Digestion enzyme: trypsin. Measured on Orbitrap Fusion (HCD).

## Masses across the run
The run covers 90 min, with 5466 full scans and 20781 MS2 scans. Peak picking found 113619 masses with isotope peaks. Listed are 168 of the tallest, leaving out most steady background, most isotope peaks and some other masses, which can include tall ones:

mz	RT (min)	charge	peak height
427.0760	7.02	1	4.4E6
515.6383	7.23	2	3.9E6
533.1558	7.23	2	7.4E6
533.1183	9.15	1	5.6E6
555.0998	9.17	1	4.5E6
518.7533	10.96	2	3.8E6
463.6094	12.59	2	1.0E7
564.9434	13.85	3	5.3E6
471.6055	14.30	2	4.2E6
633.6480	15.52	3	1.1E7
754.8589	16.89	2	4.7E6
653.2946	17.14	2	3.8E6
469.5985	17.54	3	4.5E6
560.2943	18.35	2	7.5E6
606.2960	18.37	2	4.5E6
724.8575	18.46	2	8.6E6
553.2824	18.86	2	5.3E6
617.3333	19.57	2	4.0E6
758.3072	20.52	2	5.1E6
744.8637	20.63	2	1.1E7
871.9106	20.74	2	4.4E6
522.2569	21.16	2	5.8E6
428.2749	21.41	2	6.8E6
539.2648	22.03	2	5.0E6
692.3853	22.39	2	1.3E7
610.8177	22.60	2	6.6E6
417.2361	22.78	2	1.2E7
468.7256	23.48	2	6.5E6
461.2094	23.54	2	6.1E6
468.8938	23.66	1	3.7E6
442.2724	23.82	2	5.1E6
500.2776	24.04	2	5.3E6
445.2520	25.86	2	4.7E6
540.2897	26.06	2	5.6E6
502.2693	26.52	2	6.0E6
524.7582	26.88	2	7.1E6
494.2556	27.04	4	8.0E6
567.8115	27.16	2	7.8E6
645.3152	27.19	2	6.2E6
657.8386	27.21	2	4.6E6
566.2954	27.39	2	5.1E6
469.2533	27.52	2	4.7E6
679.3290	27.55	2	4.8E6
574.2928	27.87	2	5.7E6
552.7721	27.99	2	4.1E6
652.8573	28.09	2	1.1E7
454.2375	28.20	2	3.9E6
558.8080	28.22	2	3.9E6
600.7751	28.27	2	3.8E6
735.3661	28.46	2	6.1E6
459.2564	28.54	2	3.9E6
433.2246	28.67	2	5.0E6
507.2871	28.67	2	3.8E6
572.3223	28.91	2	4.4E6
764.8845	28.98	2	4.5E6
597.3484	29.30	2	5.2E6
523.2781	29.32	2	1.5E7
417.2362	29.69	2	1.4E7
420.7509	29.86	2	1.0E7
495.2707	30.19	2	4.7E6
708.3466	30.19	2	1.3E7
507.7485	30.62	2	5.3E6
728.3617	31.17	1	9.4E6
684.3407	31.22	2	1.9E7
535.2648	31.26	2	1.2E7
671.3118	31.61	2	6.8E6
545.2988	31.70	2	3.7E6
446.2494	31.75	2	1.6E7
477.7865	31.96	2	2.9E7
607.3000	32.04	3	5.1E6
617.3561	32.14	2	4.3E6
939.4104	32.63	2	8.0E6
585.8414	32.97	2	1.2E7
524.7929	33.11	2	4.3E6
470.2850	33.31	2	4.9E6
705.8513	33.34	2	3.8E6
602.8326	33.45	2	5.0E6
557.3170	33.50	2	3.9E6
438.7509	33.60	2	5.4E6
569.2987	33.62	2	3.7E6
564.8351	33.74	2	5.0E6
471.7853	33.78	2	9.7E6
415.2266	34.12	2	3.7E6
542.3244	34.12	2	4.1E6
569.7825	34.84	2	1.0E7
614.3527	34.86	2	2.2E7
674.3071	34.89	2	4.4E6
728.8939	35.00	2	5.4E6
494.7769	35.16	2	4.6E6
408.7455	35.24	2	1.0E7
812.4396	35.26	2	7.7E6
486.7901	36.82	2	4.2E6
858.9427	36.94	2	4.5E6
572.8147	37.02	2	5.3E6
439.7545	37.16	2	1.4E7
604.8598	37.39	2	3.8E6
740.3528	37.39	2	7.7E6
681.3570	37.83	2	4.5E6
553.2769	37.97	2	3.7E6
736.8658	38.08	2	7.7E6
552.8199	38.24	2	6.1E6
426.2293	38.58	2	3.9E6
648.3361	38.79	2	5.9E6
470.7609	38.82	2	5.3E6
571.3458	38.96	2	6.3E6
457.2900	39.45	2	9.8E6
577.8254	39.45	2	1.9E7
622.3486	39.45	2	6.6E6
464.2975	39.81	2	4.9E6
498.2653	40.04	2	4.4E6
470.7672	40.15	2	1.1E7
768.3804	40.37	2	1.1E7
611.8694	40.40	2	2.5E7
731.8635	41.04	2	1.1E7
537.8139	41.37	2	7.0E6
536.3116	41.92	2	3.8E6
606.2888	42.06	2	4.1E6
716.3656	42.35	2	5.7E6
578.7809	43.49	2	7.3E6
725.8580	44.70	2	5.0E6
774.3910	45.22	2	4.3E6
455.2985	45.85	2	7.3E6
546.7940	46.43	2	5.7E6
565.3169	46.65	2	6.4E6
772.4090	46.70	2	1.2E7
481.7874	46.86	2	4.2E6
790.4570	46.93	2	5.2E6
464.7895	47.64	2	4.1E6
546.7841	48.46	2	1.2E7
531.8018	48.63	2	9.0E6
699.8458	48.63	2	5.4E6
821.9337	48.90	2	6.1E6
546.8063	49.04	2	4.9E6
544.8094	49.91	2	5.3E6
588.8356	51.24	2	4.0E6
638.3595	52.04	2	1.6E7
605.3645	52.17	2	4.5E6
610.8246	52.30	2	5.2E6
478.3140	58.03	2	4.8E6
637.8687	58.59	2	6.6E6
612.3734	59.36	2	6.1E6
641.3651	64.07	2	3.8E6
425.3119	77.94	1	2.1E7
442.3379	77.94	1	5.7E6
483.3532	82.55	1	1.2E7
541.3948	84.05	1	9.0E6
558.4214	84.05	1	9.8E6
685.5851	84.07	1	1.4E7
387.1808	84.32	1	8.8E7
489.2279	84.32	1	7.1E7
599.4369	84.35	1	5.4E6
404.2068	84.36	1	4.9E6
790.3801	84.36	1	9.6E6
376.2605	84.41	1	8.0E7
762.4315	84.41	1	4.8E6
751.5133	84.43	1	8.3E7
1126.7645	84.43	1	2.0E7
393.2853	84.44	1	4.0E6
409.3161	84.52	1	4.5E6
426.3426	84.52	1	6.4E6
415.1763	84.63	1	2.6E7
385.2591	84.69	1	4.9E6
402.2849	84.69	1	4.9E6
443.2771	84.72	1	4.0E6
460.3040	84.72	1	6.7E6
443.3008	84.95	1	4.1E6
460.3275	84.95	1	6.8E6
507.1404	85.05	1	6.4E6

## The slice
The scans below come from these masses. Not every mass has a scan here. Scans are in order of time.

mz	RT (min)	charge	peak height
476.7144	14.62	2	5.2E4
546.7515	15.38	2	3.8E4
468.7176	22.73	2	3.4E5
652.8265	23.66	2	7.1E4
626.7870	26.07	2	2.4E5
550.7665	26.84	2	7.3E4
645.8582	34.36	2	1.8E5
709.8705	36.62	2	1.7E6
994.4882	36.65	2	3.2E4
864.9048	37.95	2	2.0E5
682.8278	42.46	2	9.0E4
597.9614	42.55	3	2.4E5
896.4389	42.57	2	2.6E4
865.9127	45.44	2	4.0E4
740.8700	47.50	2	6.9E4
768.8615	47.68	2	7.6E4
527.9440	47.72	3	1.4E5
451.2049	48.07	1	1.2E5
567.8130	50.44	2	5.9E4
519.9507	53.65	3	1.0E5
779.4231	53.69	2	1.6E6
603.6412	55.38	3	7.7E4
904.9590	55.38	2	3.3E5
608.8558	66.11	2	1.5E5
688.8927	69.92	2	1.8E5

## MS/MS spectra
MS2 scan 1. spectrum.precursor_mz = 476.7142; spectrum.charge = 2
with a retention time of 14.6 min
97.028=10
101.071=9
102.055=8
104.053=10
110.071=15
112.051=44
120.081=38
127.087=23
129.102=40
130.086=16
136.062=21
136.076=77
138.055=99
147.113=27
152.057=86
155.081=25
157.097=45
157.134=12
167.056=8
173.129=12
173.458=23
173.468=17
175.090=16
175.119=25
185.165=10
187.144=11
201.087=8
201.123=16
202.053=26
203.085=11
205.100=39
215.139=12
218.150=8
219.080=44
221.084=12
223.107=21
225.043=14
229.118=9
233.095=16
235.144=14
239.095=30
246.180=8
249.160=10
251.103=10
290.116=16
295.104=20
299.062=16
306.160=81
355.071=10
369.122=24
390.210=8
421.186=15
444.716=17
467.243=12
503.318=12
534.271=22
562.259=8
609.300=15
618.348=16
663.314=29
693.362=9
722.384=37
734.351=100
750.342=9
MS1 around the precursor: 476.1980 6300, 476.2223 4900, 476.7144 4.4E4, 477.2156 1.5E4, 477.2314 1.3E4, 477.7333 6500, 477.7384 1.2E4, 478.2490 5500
Assigned peaks: 102.06 (immonium E), 104.05 (immonium M), 155.08 (b2-CH4SO), 175.12 (y1), 219.08 (b2), 290.12 (b3), 306.16 (y2), 421.19 (y3), 444.72 (prec-CH4SO++), 534.27 (y4), 663.31 (y5), 734.35 (y6)
Call: AM[+15.9949]AEIDMR
Conf.: 99%

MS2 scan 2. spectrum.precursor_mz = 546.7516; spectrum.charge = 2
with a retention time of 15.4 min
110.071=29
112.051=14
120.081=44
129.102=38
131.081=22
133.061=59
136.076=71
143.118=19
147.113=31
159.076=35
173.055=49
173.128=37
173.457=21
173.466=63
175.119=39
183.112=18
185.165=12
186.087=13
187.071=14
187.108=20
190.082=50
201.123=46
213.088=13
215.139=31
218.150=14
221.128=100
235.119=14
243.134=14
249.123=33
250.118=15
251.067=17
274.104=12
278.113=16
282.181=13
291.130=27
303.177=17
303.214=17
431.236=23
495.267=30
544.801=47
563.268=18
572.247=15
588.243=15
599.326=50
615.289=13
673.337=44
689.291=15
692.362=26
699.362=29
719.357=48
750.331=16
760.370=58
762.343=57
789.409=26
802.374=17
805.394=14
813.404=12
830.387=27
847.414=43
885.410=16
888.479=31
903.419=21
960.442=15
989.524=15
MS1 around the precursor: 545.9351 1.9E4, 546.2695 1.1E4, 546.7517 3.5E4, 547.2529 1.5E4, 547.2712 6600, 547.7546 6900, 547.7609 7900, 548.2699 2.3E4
Assigned peaks: 110.07 (immonium H), 131.08 (a2), 133.06 (y1), 136.08 (immonium Y), 159.08 (b2), 173.06 (y2-NH3), 190.08 (y2), 274.10 (y3-NH3), 291.13 (y3), 588.24 (b5), 689.29 (b6), 802.37 (b7), 885.41 (b8-H2O), 903.42 (b8), 960.44 (b9)
Call: TGEYHTLTGN
Conf.: 99%

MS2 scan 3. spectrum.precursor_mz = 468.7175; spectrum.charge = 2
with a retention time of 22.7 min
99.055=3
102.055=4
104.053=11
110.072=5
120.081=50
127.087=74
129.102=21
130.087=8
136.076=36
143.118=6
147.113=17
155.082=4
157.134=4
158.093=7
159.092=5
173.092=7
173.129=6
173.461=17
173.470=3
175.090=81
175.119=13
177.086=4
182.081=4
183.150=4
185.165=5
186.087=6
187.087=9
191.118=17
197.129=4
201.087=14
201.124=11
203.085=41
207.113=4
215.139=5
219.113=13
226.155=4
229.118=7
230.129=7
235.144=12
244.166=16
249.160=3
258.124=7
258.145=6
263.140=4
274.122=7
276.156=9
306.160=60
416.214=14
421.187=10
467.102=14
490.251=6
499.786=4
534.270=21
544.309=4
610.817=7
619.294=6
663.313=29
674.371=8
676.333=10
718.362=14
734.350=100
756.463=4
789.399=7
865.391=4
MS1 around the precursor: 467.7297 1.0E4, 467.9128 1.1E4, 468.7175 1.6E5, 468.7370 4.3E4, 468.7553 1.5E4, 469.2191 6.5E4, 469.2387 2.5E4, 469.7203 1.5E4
Against scan 1, the neutral mass is about 15.99 Da lighter. Shared peaks include scan 1's y1, y2, y3, y4, y5 and y6. Moved by the same mass: that scan's b2 to 203.09, b3 to 274.12.
Assigned peaks: 102.06 (immonium E), 104.05 (immonium M), 158.09 (y1-NH3), 173.09 (int. AE-CO), 175.09 (a2), 175.12 (y1), 201.09 (int. AE), 201.12 (int. ID-CO), 203.09 (b2), 229.12 (int. ID), 274.12 (b3), 306.16 (y2), 421.19 (y3), 534.27 (y4), 663.31 (y5), 734.35 (y6), 865.39 (y7)
Call: AMAEIDMR
Conf.: 99%

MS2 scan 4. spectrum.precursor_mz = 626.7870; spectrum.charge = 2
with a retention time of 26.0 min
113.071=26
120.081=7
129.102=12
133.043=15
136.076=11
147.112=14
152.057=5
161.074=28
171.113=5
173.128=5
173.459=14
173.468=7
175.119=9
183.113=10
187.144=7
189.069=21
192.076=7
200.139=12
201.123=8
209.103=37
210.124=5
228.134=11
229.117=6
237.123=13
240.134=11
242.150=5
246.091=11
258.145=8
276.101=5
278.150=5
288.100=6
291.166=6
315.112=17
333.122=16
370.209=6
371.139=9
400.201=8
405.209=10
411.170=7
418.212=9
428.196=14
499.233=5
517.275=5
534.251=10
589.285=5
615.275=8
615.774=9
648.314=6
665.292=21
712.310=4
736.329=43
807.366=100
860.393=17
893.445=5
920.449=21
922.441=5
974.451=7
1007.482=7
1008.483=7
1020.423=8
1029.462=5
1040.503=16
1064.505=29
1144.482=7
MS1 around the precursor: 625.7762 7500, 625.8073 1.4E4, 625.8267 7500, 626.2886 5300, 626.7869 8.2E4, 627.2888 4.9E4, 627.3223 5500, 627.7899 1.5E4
Assigned peaks: 129.10 (y1-H2O), 147.11 (y1), 161.07 (a2), 173.13 (int. SI-CO), 183.11 (int. SI-H2O), 189.07 (b2), 201.12 (int. SI), 240.13 (int. GSI-H2O), 246.09 (b3), 258.15 (int. GSI), 276.10 (int. MGS), 291.17 (y3), 315.11 (b4-H2O), 333.12 (b4), 405.21 (y4), 428.20 (b5-H2O), 499.23 (b6-H2O), 534.25 (y5), 665.29 (y6), 736.33 (y7), 807.37 (y8), 920.45 (y9), 1007.48 (y10), 1008.48 (y10 isotope), 1064.51 (y11)
Call: GMGSIAAMENGSK
Conf.: 50%
Close rivals: GMGSLAAMENGSK (50%)
Leucine and isoleucine cannot be told apart here.

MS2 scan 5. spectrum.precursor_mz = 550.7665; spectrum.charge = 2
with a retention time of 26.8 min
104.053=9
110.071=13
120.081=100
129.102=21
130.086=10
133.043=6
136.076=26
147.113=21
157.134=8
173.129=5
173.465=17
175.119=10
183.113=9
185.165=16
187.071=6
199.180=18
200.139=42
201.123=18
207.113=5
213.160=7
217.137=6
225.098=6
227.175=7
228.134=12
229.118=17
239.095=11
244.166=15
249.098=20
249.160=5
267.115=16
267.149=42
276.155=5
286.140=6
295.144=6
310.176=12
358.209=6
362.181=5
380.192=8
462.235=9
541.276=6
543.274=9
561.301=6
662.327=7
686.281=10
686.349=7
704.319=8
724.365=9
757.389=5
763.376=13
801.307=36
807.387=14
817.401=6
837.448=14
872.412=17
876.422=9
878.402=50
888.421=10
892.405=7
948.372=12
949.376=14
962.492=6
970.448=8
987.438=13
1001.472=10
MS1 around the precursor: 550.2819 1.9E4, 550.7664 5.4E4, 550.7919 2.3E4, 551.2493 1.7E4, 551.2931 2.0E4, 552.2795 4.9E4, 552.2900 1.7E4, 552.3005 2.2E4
Assigned peaks: 129.10 (y1-H2O), 130.09 (y1-NH3), 136.08 (immonium Y), 147.11 (y1), 201.12 (a2), 229.12 (b2), 686.35 (y5), 757.39 (y6), 872.41 (y7), 987.44 (y8)
Call: LDDAYNYVK
Conf.: 90%

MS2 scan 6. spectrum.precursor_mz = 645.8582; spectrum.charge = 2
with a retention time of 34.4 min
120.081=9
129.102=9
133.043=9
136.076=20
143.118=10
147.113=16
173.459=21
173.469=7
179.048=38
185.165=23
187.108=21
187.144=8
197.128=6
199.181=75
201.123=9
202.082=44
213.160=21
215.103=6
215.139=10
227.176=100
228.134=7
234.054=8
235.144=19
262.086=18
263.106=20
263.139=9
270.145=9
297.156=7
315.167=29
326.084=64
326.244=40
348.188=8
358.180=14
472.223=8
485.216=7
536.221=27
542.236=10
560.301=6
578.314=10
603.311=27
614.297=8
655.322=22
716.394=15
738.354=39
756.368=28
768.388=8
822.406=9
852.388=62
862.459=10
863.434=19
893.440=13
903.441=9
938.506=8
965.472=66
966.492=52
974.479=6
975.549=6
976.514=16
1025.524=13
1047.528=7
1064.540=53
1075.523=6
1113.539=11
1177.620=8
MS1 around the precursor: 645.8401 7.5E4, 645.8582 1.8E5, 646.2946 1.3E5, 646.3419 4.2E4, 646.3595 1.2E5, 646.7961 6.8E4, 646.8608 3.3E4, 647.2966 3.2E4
Assigned peaks: 129.10 (y1-H2O), 133.04 (immonium C(cam)), 147.11 (y1), 199.18 (a2), 227.18 (b2), 326.24 (b3), 560.30 (y6-H2O), 578.31 (y6), 852.39 (y8), 965.47 (y9), 1064.54 (y10), 1177.62 (y11)
Call: ILVINC[+57.0215]GSSSLK
Conf.: 30%
Close rivals: ILVLNC[+57.0215]GSSSLK (30%); ILVLNC[+57.0215]GSSSIK (30%)
Leucine and isoleucine cannot be told apart here.

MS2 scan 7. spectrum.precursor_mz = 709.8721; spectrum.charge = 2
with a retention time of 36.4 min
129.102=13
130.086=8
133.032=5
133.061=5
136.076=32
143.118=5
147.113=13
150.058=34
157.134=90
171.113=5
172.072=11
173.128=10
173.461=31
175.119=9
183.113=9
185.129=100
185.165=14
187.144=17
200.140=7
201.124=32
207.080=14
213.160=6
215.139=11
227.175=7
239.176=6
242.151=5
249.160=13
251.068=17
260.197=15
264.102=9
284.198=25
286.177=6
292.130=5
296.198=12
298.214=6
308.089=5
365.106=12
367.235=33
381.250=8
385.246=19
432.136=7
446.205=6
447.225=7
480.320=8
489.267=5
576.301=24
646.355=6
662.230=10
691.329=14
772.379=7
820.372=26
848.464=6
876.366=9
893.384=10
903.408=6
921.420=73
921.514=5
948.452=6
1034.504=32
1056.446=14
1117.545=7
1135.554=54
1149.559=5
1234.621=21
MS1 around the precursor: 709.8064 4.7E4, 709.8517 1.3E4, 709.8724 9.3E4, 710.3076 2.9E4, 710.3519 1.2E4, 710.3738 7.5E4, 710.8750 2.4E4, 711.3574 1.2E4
Assigned peaks: 129.10 (y1-H2O), 130.09 (y1-NH3), 147.11 (y1), 157.13 (a2), 173.13 (int. VT-CO), 183.11 (int. VT-H2O), 185.13 (b2), 185.17 (int. IV-CO), 187.14 (int. TL-CO), 201.12 (int. VT), 213.16 (int. IV), 215.14 (int. TL), 260.20 (y2), 284.20 (b3), 367.24 (b4-H2O), 385.25 (b4), 432.14 (int. DSND), 480.32 (b5-H2O), 489.27 (y4), 576.30 (y5), 691.33 (y6), 820.37 (y7), 903.41 (y8-H2O), 921.42 (y8), 1034.50 (y9), 1117.55 (y10-H2O), 1135.55 (y10), 1234.62 (y11)
Call: AIVTLTEDSNDIK
Conf.: 99%

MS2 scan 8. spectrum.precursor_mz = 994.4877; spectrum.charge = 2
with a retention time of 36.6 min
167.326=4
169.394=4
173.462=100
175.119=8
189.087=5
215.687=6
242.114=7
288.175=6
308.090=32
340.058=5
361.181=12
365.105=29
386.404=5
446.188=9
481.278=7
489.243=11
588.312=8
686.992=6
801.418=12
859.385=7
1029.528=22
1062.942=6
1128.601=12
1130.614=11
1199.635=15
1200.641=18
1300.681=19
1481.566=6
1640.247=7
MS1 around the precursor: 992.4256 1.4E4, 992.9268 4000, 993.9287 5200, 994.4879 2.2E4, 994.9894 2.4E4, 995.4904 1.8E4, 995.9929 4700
Assigned peaks: 175.12 (y1), 189.09 (b2), 242.11 (b3-H2O), 361.18 (y3), 446.19 (b5), 489.24 (y4), 588.31 (y5), 801.42 (y7), 1029.53 (y9), 1128.60 (y10), 1199.64 (y11), 1200.64 (y11 isotope), 1300.68 (y12)
Call: STAADNQTAVDINVVQGER
Conf.: 99%

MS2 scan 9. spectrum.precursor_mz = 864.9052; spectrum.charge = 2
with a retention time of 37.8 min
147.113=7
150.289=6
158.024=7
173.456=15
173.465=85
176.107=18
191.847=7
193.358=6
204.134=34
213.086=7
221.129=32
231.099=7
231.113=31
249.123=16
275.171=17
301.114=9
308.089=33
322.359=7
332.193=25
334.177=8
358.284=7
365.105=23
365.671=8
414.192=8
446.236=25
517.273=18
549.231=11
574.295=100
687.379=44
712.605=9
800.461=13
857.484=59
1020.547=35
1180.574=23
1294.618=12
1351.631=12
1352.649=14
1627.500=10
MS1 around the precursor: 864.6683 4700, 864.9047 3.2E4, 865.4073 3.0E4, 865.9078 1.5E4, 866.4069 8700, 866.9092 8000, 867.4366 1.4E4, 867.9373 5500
Assigned peaks: 147.11 (y1), 204.13 (y2), 213.09 (int. TE-H2O), 221.13 (a2), 231.10 (int. TE), 231.11 (b2-H2O), 249.12 (b2), 275.17 (y3), 301.11 (int. EGN), 332.19 (y4), 334.18 (int. YGL), 446.24 (y5), 517.27 (y6), 549.23 (b5), 574.30 (y7), 687.38 (y8), 800.46 (y9), 857.48 (y10), 1020.55 (y11), 1180.57 (y12), 1294.62 (y13), 1351.63 (y14)
Call: FTEGNC[+57.0215]YGLIGANGAGK
Conf.: 99%

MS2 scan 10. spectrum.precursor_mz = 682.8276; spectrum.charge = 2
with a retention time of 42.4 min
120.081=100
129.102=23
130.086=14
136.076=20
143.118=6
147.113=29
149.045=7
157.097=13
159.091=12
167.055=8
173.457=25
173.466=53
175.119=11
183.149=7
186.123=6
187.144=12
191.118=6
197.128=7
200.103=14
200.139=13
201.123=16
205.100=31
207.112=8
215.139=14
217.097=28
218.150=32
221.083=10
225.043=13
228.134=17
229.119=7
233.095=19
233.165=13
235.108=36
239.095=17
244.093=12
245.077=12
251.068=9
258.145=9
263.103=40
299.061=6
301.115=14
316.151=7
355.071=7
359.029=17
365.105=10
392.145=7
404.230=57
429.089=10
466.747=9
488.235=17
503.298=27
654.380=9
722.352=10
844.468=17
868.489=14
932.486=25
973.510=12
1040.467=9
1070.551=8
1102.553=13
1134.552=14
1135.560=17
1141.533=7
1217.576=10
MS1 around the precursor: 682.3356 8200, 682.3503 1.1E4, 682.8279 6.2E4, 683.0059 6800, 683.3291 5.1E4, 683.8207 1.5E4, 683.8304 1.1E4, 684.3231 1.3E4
Assigned peaks: 120.08 (immonium F), 129.10 (y1-H2O), 130.09 (y1-NH3), 147.11 (y1), 159.09 (immonium W), 200.14 (y2-H2O), 201.12 (y2-NH3), 218.15 (y2), 235.11 (a2), 263.10 (b2), 392.15 (b3), 404.23 (y3), 503.30 (y4), 844.47 (y7), 973.51 (y8), 1102.55 (y9), 1217.58 (y10)
Call: FDEENNIVWAK
Conf.: 99%

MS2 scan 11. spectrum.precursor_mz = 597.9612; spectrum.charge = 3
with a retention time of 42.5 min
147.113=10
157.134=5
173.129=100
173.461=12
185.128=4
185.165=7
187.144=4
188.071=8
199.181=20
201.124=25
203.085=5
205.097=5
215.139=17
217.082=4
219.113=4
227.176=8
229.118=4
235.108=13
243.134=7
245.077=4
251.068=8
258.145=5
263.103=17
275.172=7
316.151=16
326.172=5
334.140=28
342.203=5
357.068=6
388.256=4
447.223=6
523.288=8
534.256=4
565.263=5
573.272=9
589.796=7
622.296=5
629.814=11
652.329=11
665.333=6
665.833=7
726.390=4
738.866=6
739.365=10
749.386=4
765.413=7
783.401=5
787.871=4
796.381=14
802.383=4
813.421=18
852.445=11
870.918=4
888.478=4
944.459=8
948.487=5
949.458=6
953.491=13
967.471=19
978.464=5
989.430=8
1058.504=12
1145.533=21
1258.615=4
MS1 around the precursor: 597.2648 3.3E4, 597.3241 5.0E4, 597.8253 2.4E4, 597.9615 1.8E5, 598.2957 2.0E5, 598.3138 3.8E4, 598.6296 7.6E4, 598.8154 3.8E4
Assigned peaks: 147.11 (y1), 157.13 (int. AL-CO), 173.13 (a2), 185.13 (int. AL), 201.12 (b2), 219.11 (int. FA), 229.12 (int. ID), 235.11 (int. DF-CO), 258.15 (y2-NH3), 263.10 (int. DF), 275.17 (y2), 316.15 (b3), 334.14 (int. DFA), 388.26 (y3), 447.22 (int. IDFA), 534.26 (b5), 573.27 (y10++), 629.81 (y11++), 665.33 (y12++), 665.83 (y12++ isotope), 726.39 (y6), 738.87 (y13++), 739.37 (y13++ isotope), 787.87 (y14-NH3++), 796.38 (y14++), 813.42 (y7), 944.46 (y8), 1058.50 (y9), 1145.53 (y10), 1258.62 (y11)
Call: SIDFALSNMSNSHIQK
Conf.: 99%

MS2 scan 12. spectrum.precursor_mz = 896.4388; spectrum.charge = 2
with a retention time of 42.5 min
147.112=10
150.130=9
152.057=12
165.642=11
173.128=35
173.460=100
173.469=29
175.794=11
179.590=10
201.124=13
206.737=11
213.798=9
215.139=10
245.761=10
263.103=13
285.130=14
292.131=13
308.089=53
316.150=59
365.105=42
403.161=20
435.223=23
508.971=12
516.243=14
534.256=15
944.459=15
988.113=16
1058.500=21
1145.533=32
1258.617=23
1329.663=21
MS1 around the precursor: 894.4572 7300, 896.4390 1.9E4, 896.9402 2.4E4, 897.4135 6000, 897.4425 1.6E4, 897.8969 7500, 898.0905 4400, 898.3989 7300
The same neutral mass as scan 11, in a different charge state and at about the same time. Recurring here: that scan's b2, b3, b5, y1, y8, y9, y10 and y11.
Assigned peaks: 147.11 (y1), 173.13 (a2), 201.12 (b2), 316.15 (b3), 516.24 (b5-H2O), 534.26 (b5), 944.46 (y8), 1058.50 (y9), 1145.53 (y10), 1258.62 (y11), 1329.66 (y12)
Call: SIDFALSNMSNSHIQK
Conf.: 99%

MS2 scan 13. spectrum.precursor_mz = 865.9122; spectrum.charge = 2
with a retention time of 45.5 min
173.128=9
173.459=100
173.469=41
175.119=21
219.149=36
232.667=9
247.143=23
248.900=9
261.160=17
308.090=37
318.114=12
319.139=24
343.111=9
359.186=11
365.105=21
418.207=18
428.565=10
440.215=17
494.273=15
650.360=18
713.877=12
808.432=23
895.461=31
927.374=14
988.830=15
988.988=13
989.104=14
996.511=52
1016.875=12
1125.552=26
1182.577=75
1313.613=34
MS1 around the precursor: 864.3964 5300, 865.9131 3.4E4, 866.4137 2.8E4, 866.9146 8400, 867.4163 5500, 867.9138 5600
Assigned peaks: 175.12 (y1), 219.15 (a2), 247.14 (b2), 318.11 (int. MGE), 319.14 (int. FGN), 418.21 (b4), 494.27 (y4), 650.36 (y6), 808.43 (y8), 895.46 (y9), 996.51 (y10), 1125.55 (y11), 1182.58 (y12), 1313.61 (y13)
Call: VFGNMGETSGTGVAFTR
Conf.: 99%

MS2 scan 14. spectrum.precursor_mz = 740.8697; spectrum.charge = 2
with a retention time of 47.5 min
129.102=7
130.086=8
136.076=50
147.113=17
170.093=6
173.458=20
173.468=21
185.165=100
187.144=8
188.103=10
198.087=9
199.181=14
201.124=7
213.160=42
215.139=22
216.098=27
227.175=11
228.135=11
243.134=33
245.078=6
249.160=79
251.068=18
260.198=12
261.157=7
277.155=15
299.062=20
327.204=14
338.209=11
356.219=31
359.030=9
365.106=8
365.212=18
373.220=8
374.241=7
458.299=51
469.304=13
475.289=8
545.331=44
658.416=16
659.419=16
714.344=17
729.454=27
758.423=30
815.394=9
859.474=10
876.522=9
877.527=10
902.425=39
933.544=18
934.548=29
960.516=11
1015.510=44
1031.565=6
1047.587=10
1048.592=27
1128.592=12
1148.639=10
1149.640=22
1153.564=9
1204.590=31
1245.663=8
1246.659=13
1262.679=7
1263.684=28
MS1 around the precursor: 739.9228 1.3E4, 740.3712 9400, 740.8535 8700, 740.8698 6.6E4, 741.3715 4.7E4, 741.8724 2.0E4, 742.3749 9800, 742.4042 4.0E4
Assigned peaks: 129.10 (y1-H2O), 130.09 (y1-NH3), 136.08 (immonium Y), 147.11 (y1), 249.16 (a2), 261.16 (y2), 277.16 (b2), 374.24 (y3), 475.29 (y4), 758.42 (y6), 859.47 (y7), 960.52 (y8), 1204.59 (y10)
Call: YIDETTPWTLNK
Conf.: 99%

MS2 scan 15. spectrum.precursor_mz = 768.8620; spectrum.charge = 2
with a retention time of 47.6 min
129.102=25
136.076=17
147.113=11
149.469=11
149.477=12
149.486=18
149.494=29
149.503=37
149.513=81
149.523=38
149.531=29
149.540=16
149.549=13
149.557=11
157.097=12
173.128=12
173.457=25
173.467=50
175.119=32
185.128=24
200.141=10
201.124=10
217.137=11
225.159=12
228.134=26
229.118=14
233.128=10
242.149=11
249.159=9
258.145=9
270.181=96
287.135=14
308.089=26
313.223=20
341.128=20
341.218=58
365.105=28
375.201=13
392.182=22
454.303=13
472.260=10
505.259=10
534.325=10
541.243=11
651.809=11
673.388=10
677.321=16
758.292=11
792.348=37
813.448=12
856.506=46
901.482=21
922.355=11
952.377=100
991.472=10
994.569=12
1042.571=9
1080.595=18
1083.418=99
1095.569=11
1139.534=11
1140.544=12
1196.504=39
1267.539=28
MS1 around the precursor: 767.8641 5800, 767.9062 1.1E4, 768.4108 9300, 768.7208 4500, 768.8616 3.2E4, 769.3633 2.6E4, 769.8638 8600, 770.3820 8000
Assigned peaks: 129.10 (a2), 157.10 (b2), 175.12 (y1), 270.18 (b3), 287.14 (y2-NH3), 313.22 (a4), 341.22 (b4), 375.20 (y3), 454.30 (b5), 677.32 (y6), 792.35 (y7), 952.38 (y8), 1083.42 (y9), 1196.50 (y10), 1267.54 (y11)
Call: GVLALMC[+57.0215]DSTNAER
Conf.: 99%

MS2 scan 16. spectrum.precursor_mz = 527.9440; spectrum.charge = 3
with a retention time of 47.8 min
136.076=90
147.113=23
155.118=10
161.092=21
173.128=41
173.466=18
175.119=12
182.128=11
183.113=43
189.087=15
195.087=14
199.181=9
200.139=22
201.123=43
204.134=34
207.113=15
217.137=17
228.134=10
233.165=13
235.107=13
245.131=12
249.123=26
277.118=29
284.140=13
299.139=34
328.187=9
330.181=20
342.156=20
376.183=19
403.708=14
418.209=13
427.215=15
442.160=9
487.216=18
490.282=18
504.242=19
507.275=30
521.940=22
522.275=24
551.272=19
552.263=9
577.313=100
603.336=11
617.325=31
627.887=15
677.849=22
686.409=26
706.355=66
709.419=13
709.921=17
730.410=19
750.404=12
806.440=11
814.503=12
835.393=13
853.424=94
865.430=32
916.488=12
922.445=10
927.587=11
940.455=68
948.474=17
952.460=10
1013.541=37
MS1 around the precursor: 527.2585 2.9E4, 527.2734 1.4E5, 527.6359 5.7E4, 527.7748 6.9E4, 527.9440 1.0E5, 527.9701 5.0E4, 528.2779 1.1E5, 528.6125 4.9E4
Assigned peaks: 147.11 (y1), 200.14 (a2), 204.13 (y2), 228.13 (b2), 342.16 (int. FGH), 376.18 (y4), 487.22 (y5-NH3), 504.24 (y5), 507.28 (y9++), 521.94 (prec-H2O+++), 522.28 (prec-H2O+++ isotope), 551.27 (b5-H2O), 617.33 (y6), 677.85 (y12++), 730.41 (y7), 835.39 (b7-NH3), 916.49 (y8), 948.47 (b8-NH3), 1013.54 (y9)
Call: QVFGHPWLLQGDGK
Conf.: 99%
Apparently also in the isolation window: YYDVILKPVITEK, 3+, precursor 527.64. Ions: 442.16 (b3), 686.41 (y6), 814.50 (y7), 927.59 (y8)

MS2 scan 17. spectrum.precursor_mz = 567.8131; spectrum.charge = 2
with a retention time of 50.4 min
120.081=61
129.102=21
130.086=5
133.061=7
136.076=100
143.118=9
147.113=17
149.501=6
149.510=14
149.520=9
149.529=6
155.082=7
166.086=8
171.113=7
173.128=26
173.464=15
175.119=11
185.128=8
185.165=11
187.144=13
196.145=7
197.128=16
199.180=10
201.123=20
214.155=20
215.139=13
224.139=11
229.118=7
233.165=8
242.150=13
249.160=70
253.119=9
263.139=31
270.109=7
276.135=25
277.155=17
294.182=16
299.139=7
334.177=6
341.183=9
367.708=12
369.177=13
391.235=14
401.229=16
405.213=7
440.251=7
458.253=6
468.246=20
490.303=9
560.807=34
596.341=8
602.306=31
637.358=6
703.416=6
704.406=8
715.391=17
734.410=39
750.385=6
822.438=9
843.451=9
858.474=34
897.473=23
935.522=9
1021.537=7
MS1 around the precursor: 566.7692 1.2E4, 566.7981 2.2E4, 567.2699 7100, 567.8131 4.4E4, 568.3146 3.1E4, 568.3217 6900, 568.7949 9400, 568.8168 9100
Assigned peaks: 120.08 (immonium F), 136.08 (immonium Y), 166.09 (y1), 249.16 (a2), 263.14 (y2), 270.11 (int. GPD), 277.16 (b2), 334.18 (b3), 369.18 (int. GPDV), 391.24 (y3), 401.23 (y7++), 490.30 (y4), 858.47 (y8), 1021.54 (y9)
Call: LYGPDVVKPF
Conf.: 99%

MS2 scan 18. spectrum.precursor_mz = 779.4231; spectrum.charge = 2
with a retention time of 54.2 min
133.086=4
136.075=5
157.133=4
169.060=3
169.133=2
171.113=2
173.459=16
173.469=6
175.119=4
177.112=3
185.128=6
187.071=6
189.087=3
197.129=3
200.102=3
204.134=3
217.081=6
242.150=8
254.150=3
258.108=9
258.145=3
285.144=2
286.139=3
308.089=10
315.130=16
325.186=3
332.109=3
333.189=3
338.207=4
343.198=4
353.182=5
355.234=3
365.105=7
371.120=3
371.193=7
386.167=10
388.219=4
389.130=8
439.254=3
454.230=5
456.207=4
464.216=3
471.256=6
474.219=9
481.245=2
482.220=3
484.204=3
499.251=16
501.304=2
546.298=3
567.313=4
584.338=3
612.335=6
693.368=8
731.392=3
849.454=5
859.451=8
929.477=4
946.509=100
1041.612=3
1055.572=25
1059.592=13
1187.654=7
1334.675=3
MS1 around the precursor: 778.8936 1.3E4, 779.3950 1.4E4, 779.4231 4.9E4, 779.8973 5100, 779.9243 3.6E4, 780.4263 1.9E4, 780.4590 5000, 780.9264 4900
Assigned peaks: 157.13 (a2), 169.06 (int. GE-H2O), 175.12 (y1), 185.13 (b2), 187.07 (int. GE), 242.15 (b3), 254.15 (int. PGV), 258.11 (int. EQ), 258.15 (int. VSA), 315.13 (int. GEQ), 333.19 (y3), 343.20 (a4), 353.18 (b4-H2O), 371.19 (b4), 386.17 (int. AGEQ), 471.26 (a5), 481.25 (b5-H2O), 482.22 (b5-NH3), 499.25 (b5), 546.30 (y5), 584.34 (a6), 612.34 (b6), 693.37 (y6), 849.45 (y8), 929.48 (y9-NH3), 946.51 (y9), 1059.59 (y10), 1187.65 (y11)
Call: IAGEQLPGVFNVSAR
Conf.: 99%

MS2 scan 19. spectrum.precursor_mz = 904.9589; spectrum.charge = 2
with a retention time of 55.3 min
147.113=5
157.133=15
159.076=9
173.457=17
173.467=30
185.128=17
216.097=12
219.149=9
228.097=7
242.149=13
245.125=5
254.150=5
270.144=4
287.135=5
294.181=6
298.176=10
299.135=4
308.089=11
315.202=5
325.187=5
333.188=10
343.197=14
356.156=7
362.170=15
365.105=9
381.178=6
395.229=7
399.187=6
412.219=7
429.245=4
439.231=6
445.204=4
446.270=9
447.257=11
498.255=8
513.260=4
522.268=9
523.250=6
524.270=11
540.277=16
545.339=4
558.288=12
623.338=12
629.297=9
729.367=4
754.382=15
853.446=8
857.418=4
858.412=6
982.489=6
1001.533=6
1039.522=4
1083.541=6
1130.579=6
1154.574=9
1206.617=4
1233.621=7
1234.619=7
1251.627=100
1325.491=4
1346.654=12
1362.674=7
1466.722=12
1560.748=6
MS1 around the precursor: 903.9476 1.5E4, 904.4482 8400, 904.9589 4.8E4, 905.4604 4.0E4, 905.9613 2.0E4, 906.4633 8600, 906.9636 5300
Assigned peaks: 147.11 (y1), 157.13 (a2), 159.08 (int. GT), 185.13 (b2), 216.10 (int. SQ), 242.15 (b3), 270.14 (int. PAT), 294.18 (y2), 315.20 (a4), 325.19 (b4-H2O), 343.20 (b4), 395.23 (y3), 399.19 (int. PATE), 412.22 (b5-H2O), 498.26 (int. PATEV), 524.27 (y4), 540.28 (b6-H2O), 558.29 (b6), 623.34 (y5), 629.30 (int. PATEVM), 754.38 (y6), 853.45 (y7), 982.49 (y8), 1083.54 (y9), 1154.57 (y10), 1233.62 (y11-H2O), 1234.62 (y11-H2O isotope), 1251.63 (y11), 1466.72 (y13)
Call: ALGTSQPATEVMVETFK
Conf.: 99%

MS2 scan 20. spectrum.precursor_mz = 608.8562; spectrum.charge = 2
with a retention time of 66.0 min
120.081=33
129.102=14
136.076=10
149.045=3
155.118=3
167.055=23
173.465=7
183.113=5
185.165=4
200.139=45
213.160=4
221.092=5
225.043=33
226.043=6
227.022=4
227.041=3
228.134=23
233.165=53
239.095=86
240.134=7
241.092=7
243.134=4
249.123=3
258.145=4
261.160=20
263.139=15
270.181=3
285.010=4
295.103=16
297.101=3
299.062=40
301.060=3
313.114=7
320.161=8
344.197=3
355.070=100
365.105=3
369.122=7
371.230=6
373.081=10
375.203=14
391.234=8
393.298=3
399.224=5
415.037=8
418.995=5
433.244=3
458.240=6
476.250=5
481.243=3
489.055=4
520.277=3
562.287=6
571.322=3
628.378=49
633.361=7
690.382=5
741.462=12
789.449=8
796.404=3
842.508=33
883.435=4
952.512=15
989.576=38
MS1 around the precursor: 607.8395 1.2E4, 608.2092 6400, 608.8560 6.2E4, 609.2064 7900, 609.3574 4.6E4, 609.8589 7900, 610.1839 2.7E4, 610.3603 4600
Assigned peaks: 120.08 (immonium F), 200.14 (a2), 228.13 (b2), 270.18 (int. IGV), 344.20 (y3-NH3), 375.20 (b3), 458.24 (b4-H2O), 476.25 (b4), 571.32 (b5-H2O), 628.38 (y6), 741.46 (y7), 842.51 (y8), 989.58 (y9)
Call: NLFTLPIGVSR
Conf.: 90%

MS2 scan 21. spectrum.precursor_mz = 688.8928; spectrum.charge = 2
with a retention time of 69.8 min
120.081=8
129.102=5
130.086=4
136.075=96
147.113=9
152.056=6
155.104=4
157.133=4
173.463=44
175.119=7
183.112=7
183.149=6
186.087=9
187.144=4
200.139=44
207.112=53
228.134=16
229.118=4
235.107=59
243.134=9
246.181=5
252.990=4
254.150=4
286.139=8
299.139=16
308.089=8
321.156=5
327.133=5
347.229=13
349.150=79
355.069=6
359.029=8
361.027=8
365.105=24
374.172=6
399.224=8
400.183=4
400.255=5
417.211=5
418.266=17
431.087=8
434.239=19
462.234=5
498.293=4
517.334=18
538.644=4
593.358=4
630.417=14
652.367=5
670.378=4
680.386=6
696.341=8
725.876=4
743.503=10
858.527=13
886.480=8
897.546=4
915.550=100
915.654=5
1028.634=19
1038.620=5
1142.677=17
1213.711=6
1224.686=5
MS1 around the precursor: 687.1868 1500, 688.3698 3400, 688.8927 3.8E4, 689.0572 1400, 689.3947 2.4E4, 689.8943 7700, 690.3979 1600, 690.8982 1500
Assigned peaks: -
Call: not identified

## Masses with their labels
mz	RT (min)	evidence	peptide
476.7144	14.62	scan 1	AM[+15.9949]AEIDMR
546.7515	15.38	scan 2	TGEYHTLTGN
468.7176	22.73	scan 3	AMAEIDMR
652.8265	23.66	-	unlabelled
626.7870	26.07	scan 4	GMGSIAAMENGSK (I or L uncertain)
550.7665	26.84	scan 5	LDDAYNYVK
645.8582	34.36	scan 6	ILVINC[+57.0215]GSSSLK (I or L uncertain)
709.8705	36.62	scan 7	AIVTLTEDSNDIK
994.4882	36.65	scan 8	STAADNQTAVDINVVQGER
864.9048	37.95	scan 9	FTEGNC[+57.0215]YGLIGANGAGK
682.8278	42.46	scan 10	FDEENNIVWAK
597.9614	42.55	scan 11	SIDFALSNMSNSHIQK
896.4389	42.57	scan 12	SIDFALSNMSNSHIQK
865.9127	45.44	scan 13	VFGNMGETSGTGVAFTR
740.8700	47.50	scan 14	YIDETTPWTLNK
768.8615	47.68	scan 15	GVLALMC[+57.0215]DSTNAER
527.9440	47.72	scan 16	QVFGHPWLLQGDGK
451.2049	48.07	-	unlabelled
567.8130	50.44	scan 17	LYGPDVVKPF
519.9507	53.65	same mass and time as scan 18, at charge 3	IAGEQLPGVFNVSAR
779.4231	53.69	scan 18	IAGEQLPGVFNVSAR
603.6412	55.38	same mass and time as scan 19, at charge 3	ALGTSQPATEVMVETFK
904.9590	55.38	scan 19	ALGTSQPATEVMVETFK
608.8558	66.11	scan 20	NLFTLPIGVSR
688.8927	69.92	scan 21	unlabelled